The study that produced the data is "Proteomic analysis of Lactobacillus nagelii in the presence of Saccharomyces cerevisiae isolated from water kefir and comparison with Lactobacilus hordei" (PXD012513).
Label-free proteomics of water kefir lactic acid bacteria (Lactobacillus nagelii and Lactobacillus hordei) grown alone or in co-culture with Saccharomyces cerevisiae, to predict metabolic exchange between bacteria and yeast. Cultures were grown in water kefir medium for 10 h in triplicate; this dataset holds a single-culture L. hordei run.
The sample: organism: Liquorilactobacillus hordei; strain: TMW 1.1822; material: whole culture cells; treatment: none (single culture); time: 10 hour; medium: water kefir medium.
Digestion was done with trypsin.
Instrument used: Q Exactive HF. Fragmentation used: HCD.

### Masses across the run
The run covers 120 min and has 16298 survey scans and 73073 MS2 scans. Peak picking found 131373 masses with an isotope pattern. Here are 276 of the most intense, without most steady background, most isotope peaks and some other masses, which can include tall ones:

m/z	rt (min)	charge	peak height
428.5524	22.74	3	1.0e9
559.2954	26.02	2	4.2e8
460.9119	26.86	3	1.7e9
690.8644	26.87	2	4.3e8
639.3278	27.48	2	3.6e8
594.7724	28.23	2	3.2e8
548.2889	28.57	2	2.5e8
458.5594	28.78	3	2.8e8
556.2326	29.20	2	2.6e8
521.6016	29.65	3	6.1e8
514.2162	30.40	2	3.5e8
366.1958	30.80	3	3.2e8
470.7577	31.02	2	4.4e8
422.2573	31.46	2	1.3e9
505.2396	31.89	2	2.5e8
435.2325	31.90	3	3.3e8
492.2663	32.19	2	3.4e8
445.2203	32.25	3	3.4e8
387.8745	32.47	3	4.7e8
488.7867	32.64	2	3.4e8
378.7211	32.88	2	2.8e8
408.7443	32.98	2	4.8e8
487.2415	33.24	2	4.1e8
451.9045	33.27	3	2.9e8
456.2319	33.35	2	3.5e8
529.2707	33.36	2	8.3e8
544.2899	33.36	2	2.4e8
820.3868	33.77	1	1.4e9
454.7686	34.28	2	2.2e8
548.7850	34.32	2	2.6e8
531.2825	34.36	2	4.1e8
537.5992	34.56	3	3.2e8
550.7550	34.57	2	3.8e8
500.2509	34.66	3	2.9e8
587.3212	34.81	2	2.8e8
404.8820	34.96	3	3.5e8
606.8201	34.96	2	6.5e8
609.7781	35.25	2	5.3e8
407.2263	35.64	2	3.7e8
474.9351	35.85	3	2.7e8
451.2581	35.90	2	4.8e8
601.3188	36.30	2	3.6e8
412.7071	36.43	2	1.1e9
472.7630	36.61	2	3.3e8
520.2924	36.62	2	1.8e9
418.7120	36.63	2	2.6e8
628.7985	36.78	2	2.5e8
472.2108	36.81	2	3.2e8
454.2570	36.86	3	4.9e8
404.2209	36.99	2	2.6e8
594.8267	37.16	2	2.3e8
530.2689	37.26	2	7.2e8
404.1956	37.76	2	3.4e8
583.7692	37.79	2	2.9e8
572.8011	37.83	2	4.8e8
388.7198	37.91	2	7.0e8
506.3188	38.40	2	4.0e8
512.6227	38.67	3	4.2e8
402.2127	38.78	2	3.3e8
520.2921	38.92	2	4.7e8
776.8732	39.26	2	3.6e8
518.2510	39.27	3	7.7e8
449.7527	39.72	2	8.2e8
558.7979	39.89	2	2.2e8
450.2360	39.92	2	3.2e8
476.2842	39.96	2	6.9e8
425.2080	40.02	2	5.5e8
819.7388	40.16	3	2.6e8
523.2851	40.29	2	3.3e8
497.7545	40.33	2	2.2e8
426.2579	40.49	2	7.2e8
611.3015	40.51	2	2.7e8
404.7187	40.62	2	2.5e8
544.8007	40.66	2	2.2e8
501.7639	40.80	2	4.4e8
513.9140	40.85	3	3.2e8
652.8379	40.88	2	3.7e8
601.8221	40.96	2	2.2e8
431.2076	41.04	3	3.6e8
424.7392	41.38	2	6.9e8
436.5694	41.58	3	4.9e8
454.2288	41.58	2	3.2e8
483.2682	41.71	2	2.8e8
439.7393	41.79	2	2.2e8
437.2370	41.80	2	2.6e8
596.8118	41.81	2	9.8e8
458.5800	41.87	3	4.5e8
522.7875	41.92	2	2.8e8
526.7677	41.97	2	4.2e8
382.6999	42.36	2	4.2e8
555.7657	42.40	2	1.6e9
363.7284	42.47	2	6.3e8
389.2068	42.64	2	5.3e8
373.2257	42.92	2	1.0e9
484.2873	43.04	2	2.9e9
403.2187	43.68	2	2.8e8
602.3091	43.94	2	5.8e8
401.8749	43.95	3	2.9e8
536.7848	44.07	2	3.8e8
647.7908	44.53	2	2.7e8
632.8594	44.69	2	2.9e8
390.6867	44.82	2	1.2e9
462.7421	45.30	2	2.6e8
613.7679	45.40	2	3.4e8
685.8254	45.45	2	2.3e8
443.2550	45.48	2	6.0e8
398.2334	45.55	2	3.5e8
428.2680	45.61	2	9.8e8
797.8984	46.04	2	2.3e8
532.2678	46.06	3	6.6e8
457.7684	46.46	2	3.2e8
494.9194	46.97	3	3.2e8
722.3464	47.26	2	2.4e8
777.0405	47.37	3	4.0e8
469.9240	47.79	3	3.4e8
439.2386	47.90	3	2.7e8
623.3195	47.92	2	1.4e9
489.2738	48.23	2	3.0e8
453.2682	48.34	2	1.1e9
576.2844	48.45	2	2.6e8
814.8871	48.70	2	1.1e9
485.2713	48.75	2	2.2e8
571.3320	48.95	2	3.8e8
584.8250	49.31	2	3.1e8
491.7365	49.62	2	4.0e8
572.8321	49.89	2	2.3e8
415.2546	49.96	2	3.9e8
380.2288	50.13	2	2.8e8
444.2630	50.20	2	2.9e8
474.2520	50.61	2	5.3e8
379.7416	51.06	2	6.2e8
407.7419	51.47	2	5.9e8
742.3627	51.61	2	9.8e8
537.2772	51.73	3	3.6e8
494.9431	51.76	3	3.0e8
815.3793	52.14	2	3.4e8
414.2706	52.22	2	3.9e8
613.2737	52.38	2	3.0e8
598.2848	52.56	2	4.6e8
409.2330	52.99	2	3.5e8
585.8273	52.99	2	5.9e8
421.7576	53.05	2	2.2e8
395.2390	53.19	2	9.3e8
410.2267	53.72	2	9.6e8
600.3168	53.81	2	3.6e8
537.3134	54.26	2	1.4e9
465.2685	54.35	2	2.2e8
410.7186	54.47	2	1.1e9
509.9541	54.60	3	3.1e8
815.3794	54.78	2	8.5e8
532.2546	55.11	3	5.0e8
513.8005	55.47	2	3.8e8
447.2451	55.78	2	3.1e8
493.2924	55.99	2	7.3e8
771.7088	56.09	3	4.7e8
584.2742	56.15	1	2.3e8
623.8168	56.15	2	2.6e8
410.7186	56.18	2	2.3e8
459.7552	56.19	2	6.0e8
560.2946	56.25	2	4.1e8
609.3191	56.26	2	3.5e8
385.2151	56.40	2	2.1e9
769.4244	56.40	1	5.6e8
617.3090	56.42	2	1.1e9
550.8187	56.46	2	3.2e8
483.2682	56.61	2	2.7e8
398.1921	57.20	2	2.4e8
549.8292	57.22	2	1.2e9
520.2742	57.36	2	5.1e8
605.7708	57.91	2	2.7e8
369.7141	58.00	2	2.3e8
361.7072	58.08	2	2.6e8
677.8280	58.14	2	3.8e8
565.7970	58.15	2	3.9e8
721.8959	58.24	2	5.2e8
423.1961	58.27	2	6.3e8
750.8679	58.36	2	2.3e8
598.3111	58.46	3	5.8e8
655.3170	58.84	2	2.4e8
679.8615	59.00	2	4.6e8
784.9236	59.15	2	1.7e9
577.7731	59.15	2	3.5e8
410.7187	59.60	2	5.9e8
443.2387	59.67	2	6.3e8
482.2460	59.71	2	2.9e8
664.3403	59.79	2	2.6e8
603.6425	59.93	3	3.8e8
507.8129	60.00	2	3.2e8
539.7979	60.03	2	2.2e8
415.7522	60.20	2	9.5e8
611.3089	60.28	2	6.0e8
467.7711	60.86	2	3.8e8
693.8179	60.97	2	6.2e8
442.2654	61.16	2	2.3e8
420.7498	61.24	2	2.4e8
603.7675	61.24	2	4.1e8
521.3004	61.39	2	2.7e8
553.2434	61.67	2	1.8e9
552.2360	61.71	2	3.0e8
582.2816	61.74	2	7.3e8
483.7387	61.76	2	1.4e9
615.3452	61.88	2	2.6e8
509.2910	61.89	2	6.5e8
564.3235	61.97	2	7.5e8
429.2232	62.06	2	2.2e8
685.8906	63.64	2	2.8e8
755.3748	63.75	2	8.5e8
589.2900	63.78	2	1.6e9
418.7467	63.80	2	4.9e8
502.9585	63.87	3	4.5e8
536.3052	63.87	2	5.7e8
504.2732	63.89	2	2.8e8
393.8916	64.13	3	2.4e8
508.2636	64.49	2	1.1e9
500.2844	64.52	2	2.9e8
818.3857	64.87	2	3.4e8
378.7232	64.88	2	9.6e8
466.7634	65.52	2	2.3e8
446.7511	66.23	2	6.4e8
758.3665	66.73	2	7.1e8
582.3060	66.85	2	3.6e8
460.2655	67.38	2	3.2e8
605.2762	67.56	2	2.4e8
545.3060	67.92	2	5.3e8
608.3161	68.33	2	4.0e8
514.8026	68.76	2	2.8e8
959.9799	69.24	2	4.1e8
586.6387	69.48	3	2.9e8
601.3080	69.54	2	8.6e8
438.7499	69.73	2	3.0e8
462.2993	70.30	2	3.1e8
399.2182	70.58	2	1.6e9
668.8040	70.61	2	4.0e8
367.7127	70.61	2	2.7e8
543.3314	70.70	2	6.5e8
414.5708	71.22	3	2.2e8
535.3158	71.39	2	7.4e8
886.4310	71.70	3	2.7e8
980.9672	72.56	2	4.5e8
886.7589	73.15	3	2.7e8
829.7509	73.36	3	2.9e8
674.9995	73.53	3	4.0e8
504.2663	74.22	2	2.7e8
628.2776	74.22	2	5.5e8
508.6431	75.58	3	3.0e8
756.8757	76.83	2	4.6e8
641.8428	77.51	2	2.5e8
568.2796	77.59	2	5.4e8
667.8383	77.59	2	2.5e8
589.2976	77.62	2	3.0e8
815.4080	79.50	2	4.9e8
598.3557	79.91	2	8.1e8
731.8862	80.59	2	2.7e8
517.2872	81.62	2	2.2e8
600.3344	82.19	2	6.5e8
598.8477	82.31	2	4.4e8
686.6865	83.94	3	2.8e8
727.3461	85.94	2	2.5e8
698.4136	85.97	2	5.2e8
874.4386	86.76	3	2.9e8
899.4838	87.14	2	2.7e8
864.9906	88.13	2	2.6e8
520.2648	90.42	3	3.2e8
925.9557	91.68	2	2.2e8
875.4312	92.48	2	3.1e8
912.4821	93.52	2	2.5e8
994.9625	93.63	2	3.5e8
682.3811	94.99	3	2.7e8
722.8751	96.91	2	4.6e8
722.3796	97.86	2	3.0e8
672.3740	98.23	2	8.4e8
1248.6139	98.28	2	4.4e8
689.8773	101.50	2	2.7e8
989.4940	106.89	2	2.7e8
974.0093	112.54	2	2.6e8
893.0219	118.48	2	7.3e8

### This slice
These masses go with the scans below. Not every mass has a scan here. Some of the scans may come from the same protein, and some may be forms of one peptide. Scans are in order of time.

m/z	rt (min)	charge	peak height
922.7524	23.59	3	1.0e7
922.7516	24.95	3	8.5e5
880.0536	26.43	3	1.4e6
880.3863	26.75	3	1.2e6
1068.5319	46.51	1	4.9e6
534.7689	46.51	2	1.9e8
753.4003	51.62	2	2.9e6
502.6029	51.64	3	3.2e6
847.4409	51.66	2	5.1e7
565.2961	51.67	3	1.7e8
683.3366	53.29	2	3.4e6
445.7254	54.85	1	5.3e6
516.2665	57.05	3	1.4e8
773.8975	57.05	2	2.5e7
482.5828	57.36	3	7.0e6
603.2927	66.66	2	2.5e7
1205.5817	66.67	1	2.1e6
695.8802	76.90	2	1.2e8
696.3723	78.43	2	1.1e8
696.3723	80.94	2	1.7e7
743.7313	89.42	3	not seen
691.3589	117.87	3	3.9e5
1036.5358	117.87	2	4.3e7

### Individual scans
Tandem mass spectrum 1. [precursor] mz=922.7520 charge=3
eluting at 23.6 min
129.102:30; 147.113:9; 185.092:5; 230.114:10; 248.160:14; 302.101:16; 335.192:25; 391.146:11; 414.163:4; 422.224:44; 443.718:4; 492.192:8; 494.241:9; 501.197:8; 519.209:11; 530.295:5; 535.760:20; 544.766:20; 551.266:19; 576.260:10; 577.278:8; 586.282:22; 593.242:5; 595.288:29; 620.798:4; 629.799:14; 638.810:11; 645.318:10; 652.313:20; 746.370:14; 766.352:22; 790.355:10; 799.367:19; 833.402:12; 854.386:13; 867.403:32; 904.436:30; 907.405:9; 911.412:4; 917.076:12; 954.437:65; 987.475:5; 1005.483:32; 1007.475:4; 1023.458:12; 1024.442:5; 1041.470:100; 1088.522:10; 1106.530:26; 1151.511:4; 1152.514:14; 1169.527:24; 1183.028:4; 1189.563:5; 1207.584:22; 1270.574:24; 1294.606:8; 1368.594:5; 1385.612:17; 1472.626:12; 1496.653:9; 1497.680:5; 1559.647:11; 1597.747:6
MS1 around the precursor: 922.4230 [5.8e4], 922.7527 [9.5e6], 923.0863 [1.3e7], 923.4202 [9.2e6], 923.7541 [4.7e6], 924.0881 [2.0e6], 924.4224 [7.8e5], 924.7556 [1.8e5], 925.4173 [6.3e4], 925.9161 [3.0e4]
Fragment assignments:
147.113,y1
248.160,y2
335.192,y3
422.224,y4
551.266,y5
652.313,y6
766.352,y7
867.403,y8
954.437,y9
1041.470,y10
1169.527,y11
1270.574,y12
1385.612,y13
1472.626,y14
530.295,b6
645.318,b7
746.370,b8
833.402,b9
904.436,b10
1005.483,b11
1106.530,b12
1207.584,b13
1294.606,b14
799.367,b17++
129.102,y1-H2O
1023.458,y10-H2O
1024.442,y10-NH3
1151.511,y11-H2O
576.260,y11-H2O++
443.718,b10-H2O++
987.475,b11-H2O
494.241,b11-H2O++
1088.522,b12-H2O
544.766,b12-H2O++
1189.563,b13-H2O
595.288,b13-H2O++
638.810,b14-H2O++
790.355,b17-H2O++
854.386,b18-H2O++
917.076,parent-NH3+++
230.114,int. TQ
391.146,int. TSSD
Best candidate: KVSGSADTSATTTSSDTQSSTNTESSTK
Est. probability: 99%
Protein: Peptidoglycan endopeptidase (BSQ49_11125, A0A3S6QRJ6, Liquorilactobacillus hordei)

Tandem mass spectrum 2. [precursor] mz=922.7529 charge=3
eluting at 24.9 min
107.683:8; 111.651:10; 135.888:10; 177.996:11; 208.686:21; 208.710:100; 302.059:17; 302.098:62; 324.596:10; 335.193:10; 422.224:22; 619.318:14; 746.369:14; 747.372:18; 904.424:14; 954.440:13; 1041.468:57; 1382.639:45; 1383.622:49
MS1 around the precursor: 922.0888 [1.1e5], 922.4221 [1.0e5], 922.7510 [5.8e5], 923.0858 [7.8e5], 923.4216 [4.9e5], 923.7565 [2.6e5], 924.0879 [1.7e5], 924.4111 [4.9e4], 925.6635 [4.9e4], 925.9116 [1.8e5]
Same precursor as scan 1. Recurring here: scan 1's b8, y3, y4, y9 and y10.
Fragment assignments:
335.193,y3
422.224,y4
954.440,y9
1041.468,y10
746.369,b8
1383.622,parent++
Best candidate: KVSGSADTSATTTSSDTQSSTNTESSTK
Est. probability: 60%
Protein: Peptidoglycan endopeptidase (BSQ49_11125, A0A3S6QRJ6, Liquorilactobacillus hordei), if the peptide is right

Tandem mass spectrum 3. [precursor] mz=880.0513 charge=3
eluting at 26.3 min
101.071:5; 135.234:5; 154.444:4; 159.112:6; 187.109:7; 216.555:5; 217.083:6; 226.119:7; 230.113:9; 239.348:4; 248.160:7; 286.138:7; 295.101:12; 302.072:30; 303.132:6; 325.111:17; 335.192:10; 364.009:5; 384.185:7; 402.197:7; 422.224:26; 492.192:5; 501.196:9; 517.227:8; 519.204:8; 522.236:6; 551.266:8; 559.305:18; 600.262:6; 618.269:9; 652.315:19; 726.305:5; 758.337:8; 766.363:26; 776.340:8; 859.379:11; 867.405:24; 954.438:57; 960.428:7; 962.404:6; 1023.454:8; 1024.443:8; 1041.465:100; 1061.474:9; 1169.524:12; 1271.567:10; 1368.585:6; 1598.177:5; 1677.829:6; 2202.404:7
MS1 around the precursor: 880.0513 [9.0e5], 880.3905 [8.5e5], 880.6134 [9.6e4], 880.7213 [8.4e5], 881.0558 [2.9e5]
Compared with scan 1, this peptide measures about 128.10 Da lighter. Recurring here: scan 1's y4, y5, y6, y7, y8, y9, y10 and y11. Shifted by that mass: scan 1's b6 to 402.197 (b5 here), b7 to 517.227 (b6 here), b8 to 618.269 (b7 here), b10 to 776.340 (b9 here).
Fragment assignments:
248.160,y2
335.192,y3
422.224,y4
551.266,y5
652.315,y6
766.363,y7
867.405,y8
954.438,y9
1041.465,y10
1169.524,y11
1061.474,y21++
187.109,b2
402.197,b5
517.227,b6
618.269,b7
776.340,b9
1368.585,b15
1023.454,y10-H2O
1024.443,y10-NH3
226.119,b3-H2O
384.185,b5-H2O
600.262,b7-H2O
758.337,b9-H2O
859.379,b10-H2O
960.428,b11-H2O
159.112,a2
217.083,int. DT
230.113,int. TQ
303.132,int. QSS
101.071,imm. Q
Best candidate: VSGSADTSATTTSSDTQSSTNTESSTK
Est. probability: 99%
Protein: Peptidoglycan endopeptidase (BSQ49_11125, A0A3S6QRJ6, Liquorilactobacillus hordei)

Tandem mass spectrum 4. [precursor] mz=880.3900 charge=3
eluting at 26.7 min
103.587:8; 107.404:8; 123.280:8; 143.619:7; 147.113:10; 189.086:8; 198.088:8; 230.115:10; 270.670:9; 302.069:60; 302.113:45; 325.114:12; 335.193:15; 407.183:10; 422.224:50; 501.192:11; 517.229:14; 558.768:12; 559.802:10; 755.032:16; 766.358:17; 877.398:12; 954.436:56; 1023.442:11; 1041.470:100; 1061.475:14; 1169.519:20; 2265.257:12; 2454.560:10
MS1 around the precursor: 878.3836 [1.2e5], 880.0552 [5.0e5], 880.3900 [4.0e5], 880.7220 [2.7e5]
Fragment assignments:
147.113,y1
335.193,y3
422.224,y4
766.358,y7
954.436,y9
1041.470,y10
1169.519,y11
1061.475,y21++
517.229,b6
877.398,b10
1023.442,y10-H2O
189.086,int. TS
230.115,int. TQ
Best candidate: VSGSADTSATTTSSDTQSSTNTESSTK with an M+1 precursor
Est. probability: 90%
Protein: Peptidoglycan endopeptidase (BSQ49_11125, A0A3S6QRJ6, Liquorilactobacillus hordei)

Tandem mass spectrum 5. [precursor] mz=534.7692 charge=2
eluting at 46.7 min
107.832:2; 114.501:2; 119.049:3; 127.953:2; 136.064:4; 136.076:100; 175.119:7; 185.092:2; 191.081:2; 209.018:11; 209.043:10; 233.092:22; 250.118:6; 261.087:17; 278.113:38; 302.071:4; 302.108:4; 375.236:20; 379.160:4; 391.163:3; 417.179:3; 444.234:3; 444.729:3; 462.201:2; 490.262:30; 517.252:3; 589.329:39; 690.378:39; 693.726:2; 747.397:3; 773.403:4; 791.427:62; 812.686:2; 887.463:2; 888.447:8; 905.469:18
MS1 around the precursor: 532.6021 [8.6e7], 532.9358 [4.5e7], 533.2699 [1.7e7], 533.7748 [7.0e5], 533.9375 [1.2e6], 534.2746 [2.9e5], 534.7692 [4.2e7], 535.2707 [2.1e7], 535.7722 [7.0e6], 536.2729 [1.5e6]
Fragment assignments:
175.119,y1
375.236,y3
490.262,y4
589.329,y5
690.378,y6
791.427,y7
905.469,y8
278.113,b2
379.160,b3
887.463,y8-H2O
888.447,y8-NH3
444.234,y8-H2O++
444.729,y8-NH3++
261.087,b2-NH3
462.201,b4-H2O
250.118,a2
136.076,imm. Y
Best candidate: YNTTVDSLR
Est. probability: 99%
Protein: Peptidoglycan endopeptidase (BSQ49_11125, A0A3S6QRJ6, Liquorilactobacillus hordei)

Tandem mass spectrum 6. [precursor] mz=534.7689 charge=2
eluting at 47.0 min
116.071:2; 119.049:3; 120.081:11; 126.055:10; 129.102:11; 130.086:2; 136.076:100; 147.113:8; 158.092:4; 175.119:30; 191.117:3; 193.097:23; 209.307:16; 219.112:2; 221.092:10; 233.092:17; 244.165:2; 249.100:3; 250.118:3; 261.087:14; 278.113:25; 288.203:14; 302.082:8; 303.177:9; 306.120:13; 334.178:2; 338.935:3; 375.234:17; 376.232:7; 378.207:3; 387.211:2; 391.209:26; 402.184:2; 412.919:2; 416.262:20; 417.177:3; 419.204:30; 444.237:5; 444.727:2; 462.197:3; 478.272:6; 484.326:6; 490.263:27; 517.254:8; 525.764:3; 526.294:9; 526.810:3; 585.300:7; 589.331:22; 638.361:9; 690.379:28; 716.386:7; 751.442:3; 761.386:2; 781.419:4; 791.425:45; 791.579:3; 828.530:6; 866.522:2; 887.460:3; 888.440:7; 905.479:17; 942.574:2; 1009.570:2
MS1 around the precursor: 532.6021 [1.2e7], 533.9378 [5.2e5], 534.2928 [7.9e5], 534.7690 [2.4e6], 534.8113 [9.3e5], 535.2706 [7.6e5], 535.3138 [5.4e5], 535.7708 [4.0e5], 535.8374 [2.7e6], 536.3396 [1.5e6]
The same precursor as scan 5 and at about the same time. Shared peaks include scan 5's b2, y1, y3, y4, y5, y6 and y7.
Fragment assignments:
175.119,y1
288.203,y2
375.234,y3
490.263,y4
589.331,y5
690.379,y6
791.425,y7
278.113,b2
158.092,y1-NH3
387.211,y7-H2O++
887.460,y8-H2O
888.440,y8-NH3
444.237,y8-H2O++
444.727,y8-NH3++
261.087,b2-NH3
462.197,b4-H2O
250.118,a2
525.764,parent-H2O++
136.076,imm. Y
Best candidate: YNTTVDSLR
Est. probability: 99%
Protein: Peptidoglycan endopeptidase (BSQ49_11125, A0A3S6QRJ6, Liquorilactobacillus hordei)

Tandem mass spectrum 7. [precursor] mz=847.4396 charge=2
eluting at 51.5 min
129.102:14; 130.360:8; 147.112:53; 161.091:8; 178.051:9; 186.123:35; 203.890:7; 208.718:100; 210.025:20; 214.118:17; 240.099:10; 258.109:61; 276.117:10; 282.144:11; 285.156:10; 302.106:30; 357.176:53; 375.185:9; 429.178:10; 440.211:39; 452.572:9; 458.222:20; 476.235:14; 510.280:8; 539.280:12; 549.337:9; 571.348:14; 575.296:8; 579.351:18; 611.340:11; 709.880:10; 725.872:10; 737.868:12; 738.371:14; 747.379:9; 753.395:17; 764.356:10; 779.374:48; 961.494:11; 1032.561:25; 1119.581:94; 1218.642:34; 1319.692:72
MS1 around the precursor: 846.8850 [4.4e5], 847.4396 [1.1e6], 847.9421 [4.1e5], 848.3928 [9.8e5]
Fragment assignments:
147.112,y1
611.340,y5
961.494,y8
1032.561,y9
1119.581,y10
1218.642,y11
1319.692,y12
709.880,y13++
753.395,y14++
276.117,b3
375.185,b4
476.235,b5
575.296,b6
129.102,y1-H2O
258.109,b3-H2O
357.176,b4-H2O
458.222,b5-H2O
161.091,a2
Best candidate: TSSVTVSANHVTYTVK
Est. probability: 99%
Protein: Peptidoglycan endopeptidase (BSQ49_11125, A0A3S6QRJ6, Liquorilactobacillus hordei)

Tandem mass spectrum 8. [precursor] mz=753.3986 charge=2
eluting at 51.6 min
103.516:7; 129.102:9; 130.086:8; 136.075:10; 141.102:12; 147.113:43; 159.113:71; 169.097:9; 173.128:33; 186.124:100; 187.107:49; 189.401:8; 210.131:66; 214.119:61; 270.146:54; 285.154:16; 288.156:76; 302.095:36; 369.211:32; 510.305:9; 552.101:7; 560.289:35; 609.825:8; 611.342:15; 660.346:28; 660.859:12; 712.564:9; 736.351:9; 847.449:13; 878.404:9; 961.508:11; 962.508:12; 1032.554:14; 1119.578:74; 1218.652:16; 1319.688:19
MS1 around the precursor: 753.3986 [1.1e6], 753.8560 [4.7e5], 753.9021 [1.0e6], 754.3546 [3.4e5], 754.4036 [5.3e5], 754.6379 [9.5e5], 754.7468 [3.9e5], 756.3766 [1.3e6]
Compared with scan 7, the neutral mass is about 188.08 Da lighter. Shared peaks include that scan's y1, y5, y8, y9, y10, y11 and y12. Shifted by that mass: scan 7's b4 to 187.107 (b2 here), b5 to 288.156 (b3 here).
Fragment assignments:
147.113,y1
611.342,y5
961.508,y8
1032.554,y9
1119.578,y10
560.289,y10++
1218.652,y11
609.825,y11++
1319.688,y12
660.346,y12++
187.107,b2
288.156,b3
129.102,y1-H2O
130.086,y1-NH3
169.097,b2-H2O
270.146,b3-H2O
369.211,b4-H2O
159.113,a2
136.075,imm. Y
962.508,y8 M+1
Best candidate: SVTVSANHVTYTVK
Est. probability: 99%
Protein: Peptidoglycan endopeptidase (BSQ49_11125, A0A3S6QRJ6, Liquorilactobacillus hordei)

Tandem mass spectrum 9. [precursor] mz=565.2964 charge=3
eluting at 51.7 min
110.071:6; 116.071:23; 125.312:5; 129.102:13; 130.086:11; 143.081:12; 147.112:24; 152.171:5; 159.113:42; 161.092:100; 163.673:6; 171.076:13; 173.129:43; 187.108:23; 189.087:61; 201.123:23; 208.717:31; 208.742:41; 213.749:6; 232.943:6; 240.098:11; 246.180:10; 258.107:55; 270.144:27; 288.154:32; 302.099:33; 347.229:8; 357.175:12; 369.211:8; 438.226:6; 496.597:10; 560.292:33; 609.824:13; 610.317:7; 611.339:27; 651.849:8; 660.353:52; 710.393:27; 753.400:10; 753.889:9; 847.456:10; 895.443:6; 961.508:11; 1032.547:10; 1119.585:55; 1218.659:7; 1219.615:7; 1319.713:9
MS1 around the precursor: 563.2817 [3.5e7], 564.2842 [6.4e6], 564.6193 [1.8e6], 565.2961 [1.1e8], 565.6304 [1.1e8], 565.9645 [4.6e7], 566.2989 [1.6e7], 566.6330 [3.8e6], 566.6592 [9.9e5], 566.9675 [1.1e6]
The same neutral mass as scan 7, in a different charge state and at about the same time. The peaks in common include that scan's y1, y5, y8, y9, y10, y11, y12 and y14++.
Fragment assignments:
147.112,y1
246.180,y2
347.229,y3
611.339,y5
847.456,y7
961.508,y8
1032.547,y9
1119.585,y10
560.292,y10++
1218.659,y11
609.824,y11++
1319.713,y12
660.353,y12++
753.400,y14++
189.087,b2
129.102,y1-H2O
130.086,y1-NH3
651.849,y12-NH3++
171.076,b2-H2O
258.107,b3-H2O
357.175,b4-H2O
161.092,a2
159.113,int. SV-CO
173.129,int. VT-CO
187.108,int. SV
201.123,int. VT
270.144,int. SVT-H2O
288.154,int. SVT
110.071,imm. H
Best candidate: TSSVTVSANHVTYTVK
Est. probability: 99%
Protein: Peptidoglycan endopeptidase (BSQ49_11125, A0A3S6QRJ6, Liquorilactobacillus hordei)

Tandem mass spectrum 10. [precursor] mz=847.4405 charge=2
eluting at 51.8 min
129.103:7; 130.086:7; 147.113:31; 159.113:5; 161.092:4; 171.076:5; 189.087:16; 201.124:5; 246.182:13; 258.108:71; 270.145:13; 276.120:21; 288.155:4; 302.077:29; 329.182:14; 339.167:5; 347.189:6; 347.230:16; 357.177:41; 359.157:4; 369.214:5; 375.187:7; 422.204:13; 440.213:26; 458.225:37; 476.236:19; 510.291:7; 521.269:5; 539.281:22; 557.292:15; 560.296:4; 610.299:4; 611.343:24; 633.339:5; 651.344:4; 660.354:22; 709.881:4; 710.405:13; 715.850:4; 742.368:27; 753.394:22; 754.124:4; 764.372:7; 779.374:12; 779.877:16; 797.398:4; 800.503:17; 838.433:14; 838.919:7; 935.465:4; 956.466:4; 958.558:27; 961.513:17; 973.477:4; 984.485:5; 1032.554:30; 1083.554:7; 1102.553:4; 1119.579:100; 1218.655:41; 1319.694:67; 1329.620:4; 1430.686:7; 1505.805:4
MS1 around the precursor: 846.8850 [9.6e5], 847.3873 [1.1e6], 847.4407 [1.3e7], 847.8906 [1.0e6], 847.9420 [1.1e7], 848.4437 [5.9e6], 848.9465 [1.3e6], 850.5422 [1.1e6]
Same neutral mass as scan 9, at another charge and at about the same time. Recurring here: scan 9's y8, y9, y10, y10++, y11, y12, y12++ and y14++.
Fragment assignments:
147.113,y1
246.182,y2
347.230,y3
510.291,y4
611.343,y5
710.405,y6
961.513,y8
1032.554,y9
1119.579,y10
560.296,y10++
1218.655,y11
1319.694,y12
660.354,y12++
709.881,y13++
1505.805,y14
753.394,y14++
189.087,b2
276.120,b3
375.187,b4
476.236,b5
984.485,b10
1083.554,b11
129.103,y1-H2O
130.086,y1-NH3
1102.553,y10-NH3
651.344,y12-H2O++
171.076,b2-H2O
258.108,b3-H2O
357.177,b4-H2O
458.225,b5-H2O
557.292,b6-H2O
1329.620,b13-H2O
1430.686,b14-H2O
715.850,b14-H2O++
161.092,a2
838.433,parent-H2O++
838.919,parent-NH3++
201.124,int. VT
270.145,int. SVT-H2O
288.155,int. SVT
Best candidate: TSSVTVSANHVTYTVK
Est. probability: 99%
Protein: Peptidoglycan endopeptidase (BSQ49_11125, A0A3S6QRJ6, Liquorilactobacillus hordei)

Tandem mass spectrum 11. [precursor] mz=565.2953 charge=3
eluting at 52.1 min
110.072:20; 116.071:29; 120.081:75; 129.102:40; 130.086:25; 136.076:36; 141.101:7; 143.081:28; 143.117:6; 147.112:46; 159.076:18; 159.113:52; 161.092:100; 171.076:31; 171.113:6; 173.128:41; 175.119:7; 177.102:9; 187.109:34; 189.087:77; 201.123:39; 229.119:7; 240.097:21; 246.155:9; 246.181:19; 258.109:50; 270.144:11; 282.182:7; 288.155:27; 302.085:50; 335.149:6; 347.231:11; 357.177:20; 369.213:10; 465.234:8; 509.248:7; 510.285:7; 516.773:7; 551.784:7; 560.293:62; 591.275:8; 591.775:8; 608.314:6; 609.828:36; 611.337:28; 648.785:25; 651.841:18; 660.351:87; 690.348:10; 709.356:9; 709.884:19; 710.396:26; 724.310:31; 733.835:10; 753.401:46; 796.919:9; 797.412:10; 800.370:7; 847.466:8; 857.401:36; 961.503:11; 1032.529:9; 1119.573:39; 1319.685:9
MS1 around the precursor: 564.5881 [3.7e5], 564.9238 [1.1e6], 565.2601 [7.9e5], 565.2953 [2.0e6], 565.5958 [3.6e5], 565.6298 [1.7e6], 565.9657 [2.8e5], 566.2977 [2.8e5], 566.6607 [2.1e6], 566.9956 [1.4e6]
The same neutral mass as scan 7, in a different charge state. The peaks in common include scan 7's y1, y5, y8, y10, y12, y13++ and y14++.
Fragment assignments:
147.112,y1
246.181,y2
347.231,y3
510.285,y4
611.337,y5
710.396,y6
847.466,y7
961.503,y8
1032.529,y9
516.773,y9++
1119.573,y10
560.293,y10++
609.828,y11++
1319.685,y12
660.351,y12++
709.884,y13++
753.401,y14++
796.919,y15++
189.087,b2
129.102,y1-H2O
130.086,y1-NH3
551.784,y10-NH3++
651.841,y12-NH3++
171.076,b2-H2O
258.109,b3-H2O
357.177,b4-H2O
161.092,a2
159.076,int. SA
159.113,int. SV-CO
173.128,int. VT-CO
187.109,int. SV
201.123,int. VT
270.144,int. SVT-H2O
288.155,int. SVT
465.234,int. VTYT
110.072,imm. H
136.076,imm. Y
Best candidate: TSSVTVSANHVTYTVK
Est. probability: 99%
Protein: Peptidoglycan endopeptidase (BSQ49_11125, A0A3S6QRJ6, Liquorilactobacillus hordei)

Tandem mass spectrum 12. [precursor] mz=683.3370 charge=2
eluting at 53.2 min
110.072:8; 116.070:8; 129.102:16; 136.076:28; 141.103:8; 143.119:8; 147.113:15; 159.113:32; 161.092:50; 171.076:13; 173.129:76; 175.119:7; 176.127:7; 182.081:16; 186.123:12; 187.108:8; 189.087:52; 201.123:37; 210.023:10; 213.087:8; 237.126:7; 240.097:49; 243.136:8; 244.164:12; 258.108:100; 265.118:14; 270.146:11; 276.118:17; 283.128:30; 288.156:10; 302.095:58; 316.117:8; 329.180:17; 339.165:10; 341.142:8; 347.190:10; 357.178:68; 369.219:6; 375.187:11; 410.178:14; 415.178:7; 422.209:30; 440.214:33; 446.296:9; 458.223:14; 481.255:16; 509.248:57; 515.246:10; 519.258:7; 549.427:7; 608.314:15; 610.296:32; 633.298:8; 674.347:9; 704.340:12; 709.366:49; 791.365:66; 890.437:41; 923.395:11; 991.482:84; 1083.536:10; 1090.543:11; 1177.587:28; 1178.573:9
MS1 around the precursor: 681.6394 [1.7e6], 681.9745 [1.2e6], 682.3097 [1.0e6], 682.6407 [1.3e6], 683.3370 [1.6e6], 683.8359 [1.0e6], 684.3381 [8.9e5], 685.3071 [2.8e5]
Compared with scan 11, this peptide measures about 328.20 Da lighter. Shared peaks include that scan's b2. Shifted by that mass: scan 11's y4 to 182.081 (y1 here), y5 to 283.128 (y2 here), y7 to 519.258 (y4 here), y8 to 633.298 (y5 here), y9 to 704.340 (y6 here).
Fragment assignments:
182.081,y1
283.128,y2
519.258,y4
633.298,y5
704.340,y6
791.365,y7
890.437,y8
991.482,y9
1090.543,y10
1177.587,y11
189.087,b2
276.118,b3
375.187,b4
1083.536,b11
265.118,y2-H2O
171.076,b2-H2O
258.108,b3-H2O
357.178,b4-H2O
458.223,b5-H2O
161.092,a2
347.190,a4
159.113,int. SV-CO
173.129,int. VT-CO
187.108,int. SV
201.123,int. VT
270.146,int. SVT-H2O
288.156,int. SVT
410.178,int. SANH
110.072,imm. H
136.076,imm. Y
Best candidate: TSSVTVSANHVTY
Est. probability: 99%
Protein: Peptidoglycan endopeptidase (BSQ49_11125, A0A3S6QRJ6, Liquorilactobacillus hordei)

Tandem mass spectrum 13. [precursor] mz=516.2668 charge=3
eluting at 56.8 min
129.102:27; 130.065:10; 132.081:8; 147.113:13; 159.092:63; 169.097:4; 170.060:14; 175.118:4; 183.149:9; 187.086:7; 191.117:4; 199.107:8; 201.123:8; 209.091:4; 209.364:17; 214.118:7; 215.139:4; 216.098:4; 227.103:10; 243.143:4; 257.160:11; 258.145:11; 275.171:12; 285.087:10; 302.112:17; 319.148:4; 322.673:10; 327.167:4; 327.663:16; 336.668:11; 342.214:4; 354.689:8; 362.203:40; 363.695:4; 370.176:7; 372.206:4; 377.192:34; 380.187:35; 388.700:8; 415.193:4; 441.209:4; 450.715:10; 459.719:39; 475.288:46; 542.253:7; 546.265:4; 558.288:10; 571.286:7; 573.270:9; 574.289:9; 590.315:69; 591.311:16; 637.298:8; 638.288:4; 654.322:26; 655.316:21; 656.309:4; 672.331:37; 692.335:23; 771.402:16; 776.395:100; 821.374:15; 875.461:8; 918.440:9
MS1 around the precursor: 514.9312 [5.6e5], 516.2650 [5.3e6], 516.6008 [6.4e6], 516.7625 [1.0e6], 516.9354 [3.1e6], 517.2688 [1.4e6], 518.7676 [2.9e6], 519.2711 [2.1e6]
Fragment assignments:
147.113,y1
275.171,y2
362.203,y3
475.288,y4
590.315,y5
776.395,y6
388.700,y6++
875.461,y7
546.265,y9++
214.118,b2
342.214,b3
571.286,b5
672.331,b6
336.668,b6++
771.402,b7
129.102,y1-H2O
257.160,y2-H2O
258.145,y2-NH3
380.187,y6-NH3++
654.322,b6-H2O
327.663,b6-H2O++
377.192,b7-H2O++
692.335,b12-NH3++
201.123,int. TV
216.098,int. SQ
243.143,int. NK
302.112,int. WD
159.092,imm. W
Best candidate: VNKNDTVWDLSQK
Est. probability: 99%
Protein: Peptidoglycan endopeptidase (BSQ49_11125, A0A3S6QRJ6, Liquorilactobacillus hordei)

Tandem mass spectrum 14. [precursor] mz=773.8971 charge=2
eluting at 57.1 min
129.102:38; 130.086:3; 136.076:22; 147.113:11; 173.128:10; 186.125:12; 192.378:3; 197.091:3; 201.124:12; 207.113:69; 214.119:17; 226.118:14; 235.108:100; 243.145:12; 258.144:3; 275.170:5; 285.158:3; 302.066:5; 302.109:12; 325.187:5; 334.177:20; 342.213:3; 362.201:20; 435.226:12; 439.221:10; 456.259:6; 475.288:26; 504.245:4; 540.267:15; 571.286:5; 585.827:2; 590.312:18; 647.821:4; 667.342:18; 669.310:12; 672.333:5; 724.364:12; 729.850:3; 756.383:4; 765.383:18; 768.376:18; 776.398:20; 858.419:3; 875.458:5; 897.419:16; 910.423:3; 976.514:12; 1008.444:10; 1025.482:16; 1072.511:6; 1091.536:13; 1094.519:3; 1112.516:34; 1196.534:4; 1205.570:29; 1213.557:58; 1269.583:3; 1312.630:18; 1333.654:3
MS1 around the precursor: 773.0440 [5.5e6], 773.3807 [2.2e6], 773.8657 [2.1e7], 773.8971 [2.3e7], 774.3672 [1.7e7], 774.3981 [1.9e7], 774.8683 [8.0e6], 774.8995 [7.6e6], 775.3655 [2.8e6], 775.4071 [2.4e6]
The same neutral mass as scan 13, at another charge and at about the same time. The peaks in common include scan 13's b6, y1, y2, y3, y4, y5, y6 and y7.
Fragment assignments:
147.113,y1
275.170,y2
362.201,y3
475.288,y4
590.312,y5
776.398,y6
875.458,y7
976.514,y8
1091.536,y9
1205.570,y10
1333.654,y11
667.342,y11++
724.364,y12++
214.119,b2
342.213,b3
456.259,b4
571.286,b5
672.333,b6
1072.511,b9
129.102,y1-H2O
130.086,y1-NH3
258.144,y2-NH3
197.091,b2-NH3
325.187,b3-NH3
439.221,b4-NH3
186.125,a2
765.383,parent-NH3++
Best candidate: VNKNDTVWDLSQK
Est. probability: 99%
Protein: Peptidoglycan endopeptidase (BSQ49_11125, A0A3S6QRJ6, Liquorilactobacillus hordei)

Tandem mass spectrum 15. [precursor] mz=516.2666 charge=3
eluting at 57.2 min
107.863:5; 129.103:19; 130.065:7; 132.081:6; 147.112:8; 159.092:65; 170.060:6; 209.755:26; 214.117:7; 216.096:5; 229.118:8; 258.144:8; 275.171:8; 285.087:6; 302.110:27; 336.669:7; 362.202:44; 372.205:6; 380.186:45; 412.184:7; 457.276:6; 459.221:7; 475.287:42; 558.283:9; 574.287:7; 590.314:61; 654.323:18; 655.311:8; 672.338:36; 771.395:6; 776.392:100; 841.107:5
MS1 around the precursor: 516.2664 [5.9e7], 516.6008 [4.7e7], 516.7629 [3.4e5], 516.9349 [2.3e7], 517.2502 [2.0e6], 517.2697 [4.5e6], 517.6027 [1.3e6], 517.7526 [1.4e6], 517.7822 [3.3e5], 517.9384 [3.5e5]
Same precursor as scan 13 and at about the same time. Shared peaks include scan 13's b6++, b7, y1, y2, y3, y4, y5 and y6.
Fragment assignments:
147.112,y1
275.171,y2
362.202,y3
475.287,y4
590.314,y5
776.392,y6
214.117,b2
672.338,b6
336.669,b6++
771.395,b7
129.103,y1-H2O
258.144,y2-NH3
457.276,y4-H2O
380.186,y6-NH3++
654.323,b6-H2O
655.311,b6-NH3
216.096,int. SQ
229.118,int. DL
302.110,int. WD
459.221,int. KNDT
159.092,imm. W
Best candidate: VNKNDTVWDLSQK
Est. probability: 99%
Protein: Peptidoglycan endopeptidase (BSQ49_11125, A0A3S6QRJ6, Liquorilactobacillus hordei)

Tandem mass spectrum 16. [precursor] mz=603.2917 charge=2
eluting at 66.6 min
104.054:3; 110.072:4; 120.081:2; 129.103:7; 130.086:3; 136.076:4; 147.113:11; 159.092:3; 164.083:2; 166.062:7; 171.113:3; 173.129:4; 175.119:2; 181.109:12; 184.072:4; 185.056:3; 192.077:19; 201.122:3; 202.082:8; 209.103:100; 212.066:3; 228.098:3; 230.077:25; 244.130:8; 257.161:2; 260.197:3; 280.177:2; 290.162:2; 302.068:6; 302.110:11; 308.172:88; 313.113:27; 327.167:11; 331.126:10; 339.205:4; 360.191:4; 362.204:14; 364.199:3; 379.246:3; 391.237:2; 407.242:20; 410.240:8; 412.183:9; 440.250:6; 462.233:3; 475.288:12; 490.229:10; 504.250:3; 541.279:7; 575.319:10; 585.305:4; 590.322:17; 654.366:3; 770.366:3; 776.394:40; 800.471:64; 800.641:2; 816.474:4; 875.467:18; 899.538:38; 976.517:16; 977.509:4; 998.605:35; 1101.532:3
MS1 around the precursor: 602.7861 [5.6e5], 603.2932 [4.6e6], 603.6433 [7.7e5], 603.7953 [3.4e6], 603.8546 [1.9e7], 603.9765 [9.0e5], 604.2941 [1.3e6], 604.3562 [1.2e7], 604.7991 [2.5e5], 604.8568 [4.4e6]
Relative to scan 15, this peptide measures about 341.21 Da lighter. The peaks in common include that scan's y1, y3, y4 and y6. Shifted by that mass: scan 15's b6 to 331.126 (b3 here).
Fragment assignments:
147.113,y1
362.204,y3
475.288,y4
776.394,y6
875.467,y7
976.517,y8
230.077,b2
331.126,b3
129.103,y1-H2O
130.086,y1-NH3
257.161,y2-H2O
212.066,b2-H2O
313.113,b3-H2O
412.183,b4-H2O
202.082,a2
159.092,imm. W
Best candidate: NDTVWDLSQK
Est. probability: 99%
Protein: Peptidoglycan endopeptidase (BSQ49_11125, A0A3S6QRJ6, Liquorilactobacillus hordei)
Another precursor seems to contribute: AHVVPIAQMIK, 2+, precursor 603.85. Ions: b2 209.103, y2 260.197, b3 308.172, y3 391.237, b4 407.242, y7 800.471, b8 816.474, y8 899.538, y9 998.605

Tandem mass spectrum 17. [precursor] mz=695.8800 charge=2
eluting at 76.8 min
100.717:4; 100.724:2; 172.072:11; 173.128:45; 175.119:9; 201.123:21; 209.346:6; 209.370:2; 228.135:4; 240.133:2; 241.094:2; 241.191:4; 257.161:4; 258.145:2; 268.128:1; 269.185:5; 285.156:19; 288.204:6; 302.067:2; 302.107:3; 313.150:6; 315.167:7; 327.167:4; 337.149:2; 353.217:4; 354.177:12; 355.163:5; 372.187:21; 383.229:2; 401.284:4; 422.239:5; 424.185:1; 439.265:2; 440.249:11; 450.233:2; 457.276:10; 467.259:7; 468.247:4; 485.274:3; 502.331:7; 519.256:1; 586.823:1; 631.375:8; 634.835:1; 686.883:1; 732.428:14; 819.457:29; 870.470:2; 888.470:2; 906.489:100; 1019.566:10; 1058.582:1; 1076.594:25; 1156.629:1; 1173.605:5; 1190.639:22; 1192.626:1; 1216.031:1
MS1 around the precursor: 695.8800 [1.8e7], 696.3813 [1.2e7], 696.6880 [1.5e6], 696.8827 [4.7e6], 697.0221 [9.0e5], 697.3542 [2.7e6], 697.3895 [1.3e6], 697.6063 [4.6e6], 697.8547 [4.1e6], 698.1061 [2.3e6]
Fragment assignments:
175.119,y1
288.204,y2
401.284,y3
502.331,y4
631.375,y5
732.428,y6
819.457,y7
906.489,y8
1019.566,y9
1076.594,y10
1190.639,y11
201.123,b2
315.167,b3
372.187,b4
485.274,b5
888.470,y8-H2O
1058.582,y10-H2O
1173.605,y11-NH3
354.177,b4-H2O
355.163,b4-NH3
467.259,b5-H2O
468.247,b5-NH3
173.128,a2
457.276,a5
172.072,int. NG
228.135,int. LN
240.133,int. GLS-H2O
258.145,int. GLS
285.156,int. LNG
Best candidate: SLNGLSSTETLIR
Est. probability: 99%
Protein: Peptidoglycan endopeptidase (BSQ49_11125, A0A3S6QRJ6, Liquorilactobacillus hordei)

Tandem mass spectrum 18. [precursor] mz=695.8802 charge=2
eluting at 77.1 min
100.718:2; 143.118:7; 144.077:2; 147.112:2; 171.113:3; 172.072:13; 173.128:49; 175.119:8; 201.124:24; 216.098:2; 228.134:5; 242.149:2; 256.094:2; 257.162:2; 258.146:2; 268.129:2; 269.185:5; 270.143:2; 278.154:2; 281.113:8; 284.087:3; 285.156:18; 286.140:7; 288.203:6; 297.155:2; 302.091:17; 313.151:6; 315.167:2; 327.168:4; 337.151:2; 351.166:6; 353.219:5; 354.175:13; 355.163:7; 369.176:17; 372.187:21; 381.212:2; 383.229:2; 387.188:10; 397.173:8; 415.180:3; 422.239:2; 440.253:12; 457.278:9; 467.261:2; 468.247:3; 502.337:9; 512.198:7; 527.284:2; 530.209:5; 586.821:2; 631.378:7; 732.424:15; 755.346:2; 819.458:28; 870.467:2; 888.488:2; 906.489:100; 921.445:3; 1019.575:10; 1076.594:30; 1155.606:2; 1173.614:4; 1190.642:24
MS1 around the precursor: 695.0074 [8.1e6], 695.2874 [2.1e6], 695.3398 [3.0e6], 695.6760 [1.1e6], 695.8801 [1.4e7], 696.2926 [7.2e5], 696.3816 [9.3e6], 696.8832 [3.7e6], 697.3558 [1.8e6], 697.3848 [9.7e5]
The same precursor as scan 17 and at about the same time. The peaks in common include that scan's y4, y5, y6, y7, y8, y9, y10 and y11.
Fragment assignments:
175.119,y1
288.203,y2
502.337,y4
631.378,y5
732.424,y6
819.458,y7
906.489,y8
1019.575,y9
1076.594,y10
1190.642,y11
201.124,b2
315.167,b3
372.187,b4
1173.614,y11-NH3
586.821,y11-H2O++
297.155,b3-H2O
354.175,b4-H2O
355.163,b4-NH3
467.261,b5-H2O
468.247,b5-NH3
173.128,a2
143.118,int. GL-CO
144.077,int. NG-CO
171.113,int. GL
172.072,int. NG
228.134,int. LN
258.146,int. GLS
285.156,int. LNG
Best candidate: SLNGLSSTETLIR
Est. probability: 99%
Protein: Peptidoglycan endopeptidase (BSQ49_11125, A0A3S6QRJ6, Liquorilactobacillus hordei)

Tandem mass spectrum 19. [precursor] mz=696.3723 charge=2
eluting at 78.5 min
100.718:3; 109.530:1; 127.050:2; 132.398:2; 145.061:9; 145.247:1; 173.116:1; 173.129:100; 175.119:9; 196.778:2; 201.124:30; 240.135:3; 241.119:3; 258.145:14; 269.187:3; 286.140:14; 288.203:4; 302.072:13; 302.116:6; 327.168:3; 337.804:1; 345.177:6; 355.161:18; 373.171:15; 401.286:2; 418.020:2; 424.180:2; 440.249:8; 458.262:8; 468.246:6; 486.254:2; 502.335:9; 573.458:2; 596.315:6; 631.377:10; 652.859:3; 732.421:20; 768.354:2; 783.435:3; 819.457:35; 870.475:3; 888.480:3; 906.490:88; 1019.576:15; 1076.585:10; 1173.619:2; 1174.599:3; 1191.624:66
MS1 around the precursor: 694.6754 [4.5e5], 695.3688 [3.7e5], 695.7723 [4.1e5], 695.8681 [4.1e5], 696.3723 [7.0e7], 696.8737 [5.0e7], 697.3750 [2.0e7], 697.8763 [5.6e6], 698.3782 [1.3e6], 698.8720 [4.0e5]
Relative to scan 18, this peptide measures about 0.98 Da heavier. Shared peaks include scan 18's y2, y4, y5, y6, y7, y8, y9 and y10. Moved by the same mass: scan 18's b4 to 373.171, y11 to 1191.624.
Fragment assignments:
175.119,y1
288.203,y2
401.286,y3
502.335,y4
631.377,y5
732.421,y6
819.457,y7
906.490,y8
1019.576,y9
1076.585,y10
1191.624,y11
596.315,y11++
652.859,y12++
201.124,b2
373.171,b4
486.254,b5
888.480,y8-H2O
1173.619,y11-H2O
1174.599,y11-NH3
355.161,b4-H2O
468.246,b5-H2O
173.129,a2
345.177,a4
458.262,a5
240.135,int. GLS-H2O
258.145,int. GLS
286.140,int. LN[Deamidated]G
Best candidate: SLN[Deamidated]GLSSTETLIR
Est. probability: 99%
Protein: Peptidoglycan endopeptidase (BSQ49_11125, A0A3S6QRJ6, Liquorilactobacillus hordei)

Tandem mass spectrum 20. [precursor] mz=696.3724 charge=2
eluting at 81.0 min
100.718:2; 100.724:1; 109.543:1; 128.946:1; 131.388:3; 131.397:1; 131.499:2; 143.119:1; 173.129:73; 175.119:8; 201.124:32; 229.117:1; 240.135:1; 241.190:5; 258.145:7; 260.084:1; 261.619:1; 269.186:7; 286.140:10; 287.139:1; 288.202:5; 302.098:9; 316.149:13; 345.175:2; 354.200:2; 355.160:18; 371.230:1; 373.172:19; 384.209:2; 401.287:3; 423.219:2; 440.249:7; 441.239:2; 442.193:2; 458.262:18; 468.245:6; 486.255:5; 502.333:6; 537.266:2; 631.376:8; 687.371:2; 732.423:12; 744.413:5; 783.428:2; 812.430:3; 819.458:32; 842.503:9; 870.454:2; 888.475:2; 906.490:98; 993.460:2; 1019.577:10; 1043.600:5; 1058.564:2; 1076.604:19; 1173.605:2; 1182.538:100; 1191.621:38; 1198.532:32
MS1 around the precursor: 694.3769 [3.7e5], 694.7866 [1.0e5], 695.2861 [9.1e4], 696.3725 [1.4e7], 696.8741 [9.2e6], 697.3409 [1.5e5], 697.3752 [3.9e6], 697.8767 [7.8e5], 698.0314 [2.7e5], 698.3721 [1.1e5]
The same precursor as scan 19, but 3 min later. Shared peaks include that scan's y4, y5, y6, y7, y8, y9, y10 and y11.
Fragment assignments:
175.119,y1
288.202,y2
401.287,y3
502.333,y4
631.376,y5
732.423,y6
819.458,y7
906.490,y8
1019.577,y9
1076.604,y10
1191.621,y11
201.124,b2
316.149,b3
373.172,b4
486.255,b5
888.475,y8-H2O
1173.605,y11-H2O
355.160,b4-H2O
468.245,b5-H2O
173.129,a2
345.175,a4
458.262,a5
687.371,parent-H2O++
229.117,int. LN[Deamidated]
240.135,int. GLS-H2O
258.145,int. GLS
286.140,int. LN[Deamidated]G
Best candidate: SLN[Deamidated]GLSSTETLIR
Est. probability: 99%
Protein: Peptidoglycan endopeptidase (BSQ49_11125, A0A3S6QRJ6, Liquorilactobacillus hordei)

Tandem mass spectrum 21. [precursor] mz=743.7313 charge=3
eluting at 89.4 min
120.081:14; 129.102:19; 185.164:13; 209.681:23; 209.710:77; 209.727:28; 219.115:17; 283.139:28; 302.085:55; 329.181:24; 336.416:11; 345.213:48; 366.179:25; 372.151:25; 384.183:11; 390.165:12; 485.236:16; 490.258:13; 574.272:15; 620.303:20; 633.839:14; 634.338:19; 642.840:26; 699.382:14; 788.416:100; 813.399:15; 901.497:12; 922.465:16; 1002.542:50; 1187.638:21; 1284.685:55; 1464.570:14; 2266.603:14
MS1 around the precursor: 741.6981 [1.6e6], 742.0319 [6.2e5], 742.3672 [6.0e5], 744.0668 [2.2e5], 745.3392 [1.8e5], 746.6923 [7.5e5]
Fragment assignments:
345.213,y3
788.416,y7
901.497,y8
1002.542,y9
1187.638,y11
1284.685,y12
642.840,y12++
699.382,y13++
390.165,b4
129.102,y1-H2O
633.839,y12-H2O++
634.338,y12-NH3++
372.151,b4-H2O
485.236,b5-H2O
813.399,b9-H2O
283.139,int. PGQ
329.181,int. NTL
Best candidate: SSNTLGSAILPGQTLTINDPTK with an M+1 precursor
Est. probability: 90%
Protein: Peptidoglycan endopeptidase (BSQ49_11125, A0A3S6QRJ6, Liquorilactobacillus hordei)

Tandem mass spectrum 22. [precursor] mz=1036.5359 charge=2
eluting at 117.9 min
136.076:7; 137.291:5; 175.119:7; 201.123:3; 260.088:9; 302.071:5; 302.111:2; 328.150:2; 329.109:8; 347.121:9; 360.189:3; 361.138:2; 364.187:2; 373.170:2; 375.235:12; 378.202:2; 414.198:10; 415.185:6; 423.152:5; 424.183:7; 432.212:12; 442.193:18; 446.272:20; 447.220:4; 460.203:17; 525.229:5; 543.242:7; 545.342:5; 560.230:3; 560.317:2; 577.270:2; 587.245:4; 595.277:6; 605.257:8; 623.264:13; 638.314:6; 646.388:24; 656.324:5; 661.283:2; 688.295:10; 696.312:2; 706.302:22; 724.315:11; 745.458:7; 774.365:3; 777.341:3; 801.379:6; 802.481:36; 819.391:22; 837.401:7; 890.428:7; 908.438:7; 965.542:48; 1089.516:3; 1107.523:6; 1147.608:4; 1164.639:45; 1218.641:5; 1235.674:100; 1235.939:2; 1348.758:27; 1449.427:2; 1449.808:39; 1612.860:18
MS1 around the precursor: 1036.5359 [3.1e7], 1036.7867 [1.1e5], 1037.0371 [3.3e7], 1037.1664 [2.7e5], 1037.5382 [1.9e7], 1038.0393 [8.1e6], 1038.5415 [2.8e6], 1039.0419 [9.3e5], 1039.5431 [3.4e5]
Fragment assignments:
175.119,y1
375.235,y3
446.272,y4
545.342,y5
646.388,y6
745.458,y7
802.481,y8
965.542,y9
1164.639,y11
1235.674,y12
1348.758,y13
1449.808,y14
1612.860,y15
260.088,b3
347.121,b4
460.203,b5
623.264,b6
724.315,b7
837.401,b8
908.438,b9
1107.523,b11
1147.608,y11-NH3
1218.641,y12-NH3
329.109,b4-H2O
442.193,b5-H2O
605.257,b6-H2O
706.302,b7-H2O
819.391,b8-H2O
890.428,b9-H2O
1089.516,b11-H2O
432.212,a5
595.277,a6
201.123,int. SL
360.189,int. LYT-H2O
364.187,int. SLY
373.170,int. GDSL
378.202,int. LYT
136.076,imm. Y
Best candidate: SGDSLYTIAQAYGVTVASLR
Est. probability: 99%
Protein: Peptidoglycan endopeptidase (BSQ49_11125, A0A3S6QRJ6, Liquorilactobacillus hordei)

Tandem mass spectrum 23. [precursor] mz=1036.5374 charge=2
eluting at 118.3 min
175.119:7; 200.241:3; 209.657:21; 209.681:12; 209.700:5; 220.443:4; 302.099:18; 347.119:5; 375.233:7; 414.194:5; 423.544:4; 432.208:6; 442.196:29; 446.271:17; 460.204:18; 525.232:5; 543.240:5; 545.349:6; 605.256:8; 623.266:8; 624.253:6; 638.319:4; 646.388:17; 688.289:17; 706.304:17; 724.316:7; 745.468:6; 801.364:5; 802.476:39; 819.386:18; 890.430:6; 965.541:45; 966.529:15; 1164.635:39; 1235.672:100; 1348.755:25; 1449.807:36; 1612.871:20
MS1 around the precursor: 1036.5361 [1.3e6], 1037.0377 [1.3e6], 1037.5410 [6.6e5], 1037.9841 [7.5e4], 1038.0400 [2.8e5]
Same precursor as scan 22 and at about the same time. The peaks in common include that scan's y6, y8, y9, y11, y12, y13, y14 and y15.
Fragment assignments:
175.119,y1
375.233,y3
446.271,y4
646.388,y6
802.476,y8
965.541,y9
1164.635,y11
1235.672,y12
1348.755,y13
1449.807,y14
1612.871,y15
347.119,b4
460.204,b5
623.266,b6
724.316,b7
442.196,b5-H2O
605.256,b6-H2O
706.304,b7-H2O
819.386,b8-H2O
890.430,b9-H2O
432.208,a5
Best candidate: SGDSLYTIAQAYGVTVASLR
Est. probability: 99%
Protein: Peptidoglycan endopeptidase (BSQ49_11125, A0A3S6QRJ6, Liquorilactobacillus hordei)

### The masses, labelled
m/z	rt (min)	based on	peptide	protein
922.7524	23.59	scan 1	KVSGSADTSATTTSSDTQSSTNTESSTK	Peptidoglycan endopeptidase (A0A3S6QRJ6)
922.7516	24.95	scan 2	KVSGSADTSATTTSSDTQSSTNTESSTK (uncertain)	Peptidoglycan endopeptidase (A0A3S6QRJ6), if the peptide is right
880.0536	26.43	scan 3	VSGSADTSATTTSSDTQSSTNTESSTK	Peptidoglycan endopeptidase (A0A3S6QRJ6)
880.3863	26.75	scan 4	VSGSADTSATTTSSDTQSSTNTESSTK with an M+1 precursor	Peptidoglycan endopeptidase (A0A3S6QRJ6)
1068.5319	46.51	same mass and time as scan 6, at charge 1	YNTTVDSLR	Peptidoglycan endopeptidase (A0A3S6QRJ6)
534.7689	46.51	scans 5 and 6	YNTTVDSLR	Peptidoglycan endopeptidase (A0A3S6QRJ6)
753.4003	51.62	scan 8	SVTVSANHVTYTVK	Peptidoglycan endopeptidase (A0A3S6QRJ6)
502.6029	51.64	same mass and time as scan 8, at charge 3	SVTVSANHVTYTVK	Peptidoglycan endopeptidase (A0A3S6QRJ6)
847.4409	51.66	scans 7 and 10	TSSVTVSANHVTYTVK	Peptidoglycan endopeptidase (A0A3S6QRJ6)
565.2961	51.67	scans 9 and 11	TSSVTVSANHVTYTVK	Peptidoglycan endopeptidase (A0A3S6QRJ6)
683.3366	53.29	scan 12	TSSVTVSANHVTY	Peptidoglycan endopeptidase (A0A3S6QRJ6)
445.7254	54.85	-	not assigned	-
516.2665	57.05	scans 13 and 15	VNKNDTVWDLSQK	Peptidoglycan endopeptidase (A0A3S6QRJ6)
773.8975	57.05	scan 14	VNKNDTVWDLSQK	Peptidoglycan endopeptidase (A0A3S6QRJ6)
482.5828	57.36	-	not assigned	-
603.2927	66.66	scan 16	NDTVWDLSQK	Peptidoglycan endopeptidase (A0A3S6QRJ6)
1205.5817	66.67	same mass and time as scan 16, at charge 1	NDTVWDLSQK	Peptidoglycan endopeptidase (A0A3S6QRJ6)
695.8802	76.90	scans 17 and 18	SLNGLSSTETLIR	Peptidoglycan endopeptidase (A0A3S6QRJ6)
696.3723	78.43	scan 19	SLN[Deamidated]GLSSTETLIR	Peptidoglycan endopeptidase (A0A3S6QRJ6)
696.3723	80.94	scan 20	SLN[Deamidated]GLSSTETLIR	Peptidoglycan endopeptidase (A0A3S6QRJ6)
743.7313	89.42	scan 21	SSNTLGSAILPGQTLTINDPTK with an M+1 precursor	Peptidoglycan endopeptidase (A0A3S6QRJ6)
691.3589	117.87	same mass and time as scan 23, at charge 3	SGDSLYTIAQAYGVTVASLR	Peptidoglycan endopeptidase (A0A3S6QRJ6)
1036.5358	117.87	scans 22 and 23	SGDSLYTIAQAYGVTVASLR	Peptidoglycan endopeptidase (A0A3S6QRJ6)

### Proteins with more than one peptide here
- Scans 1, 3, 4, 5, 6, 7, 8, 9, 10, 11, 12, 13, 14, 15, 16, 17, 18, 19, 20, 21, 22 and 23: 11 peptides of Peptidoglycan endopeptidase (BSQ49_11125, A0A3S6QRJ6, Liquorilactobacillus hordei). These scans cover residues 34-46, 113-134 and 140-225 of its 439 residues. Scan 2 may belong here too.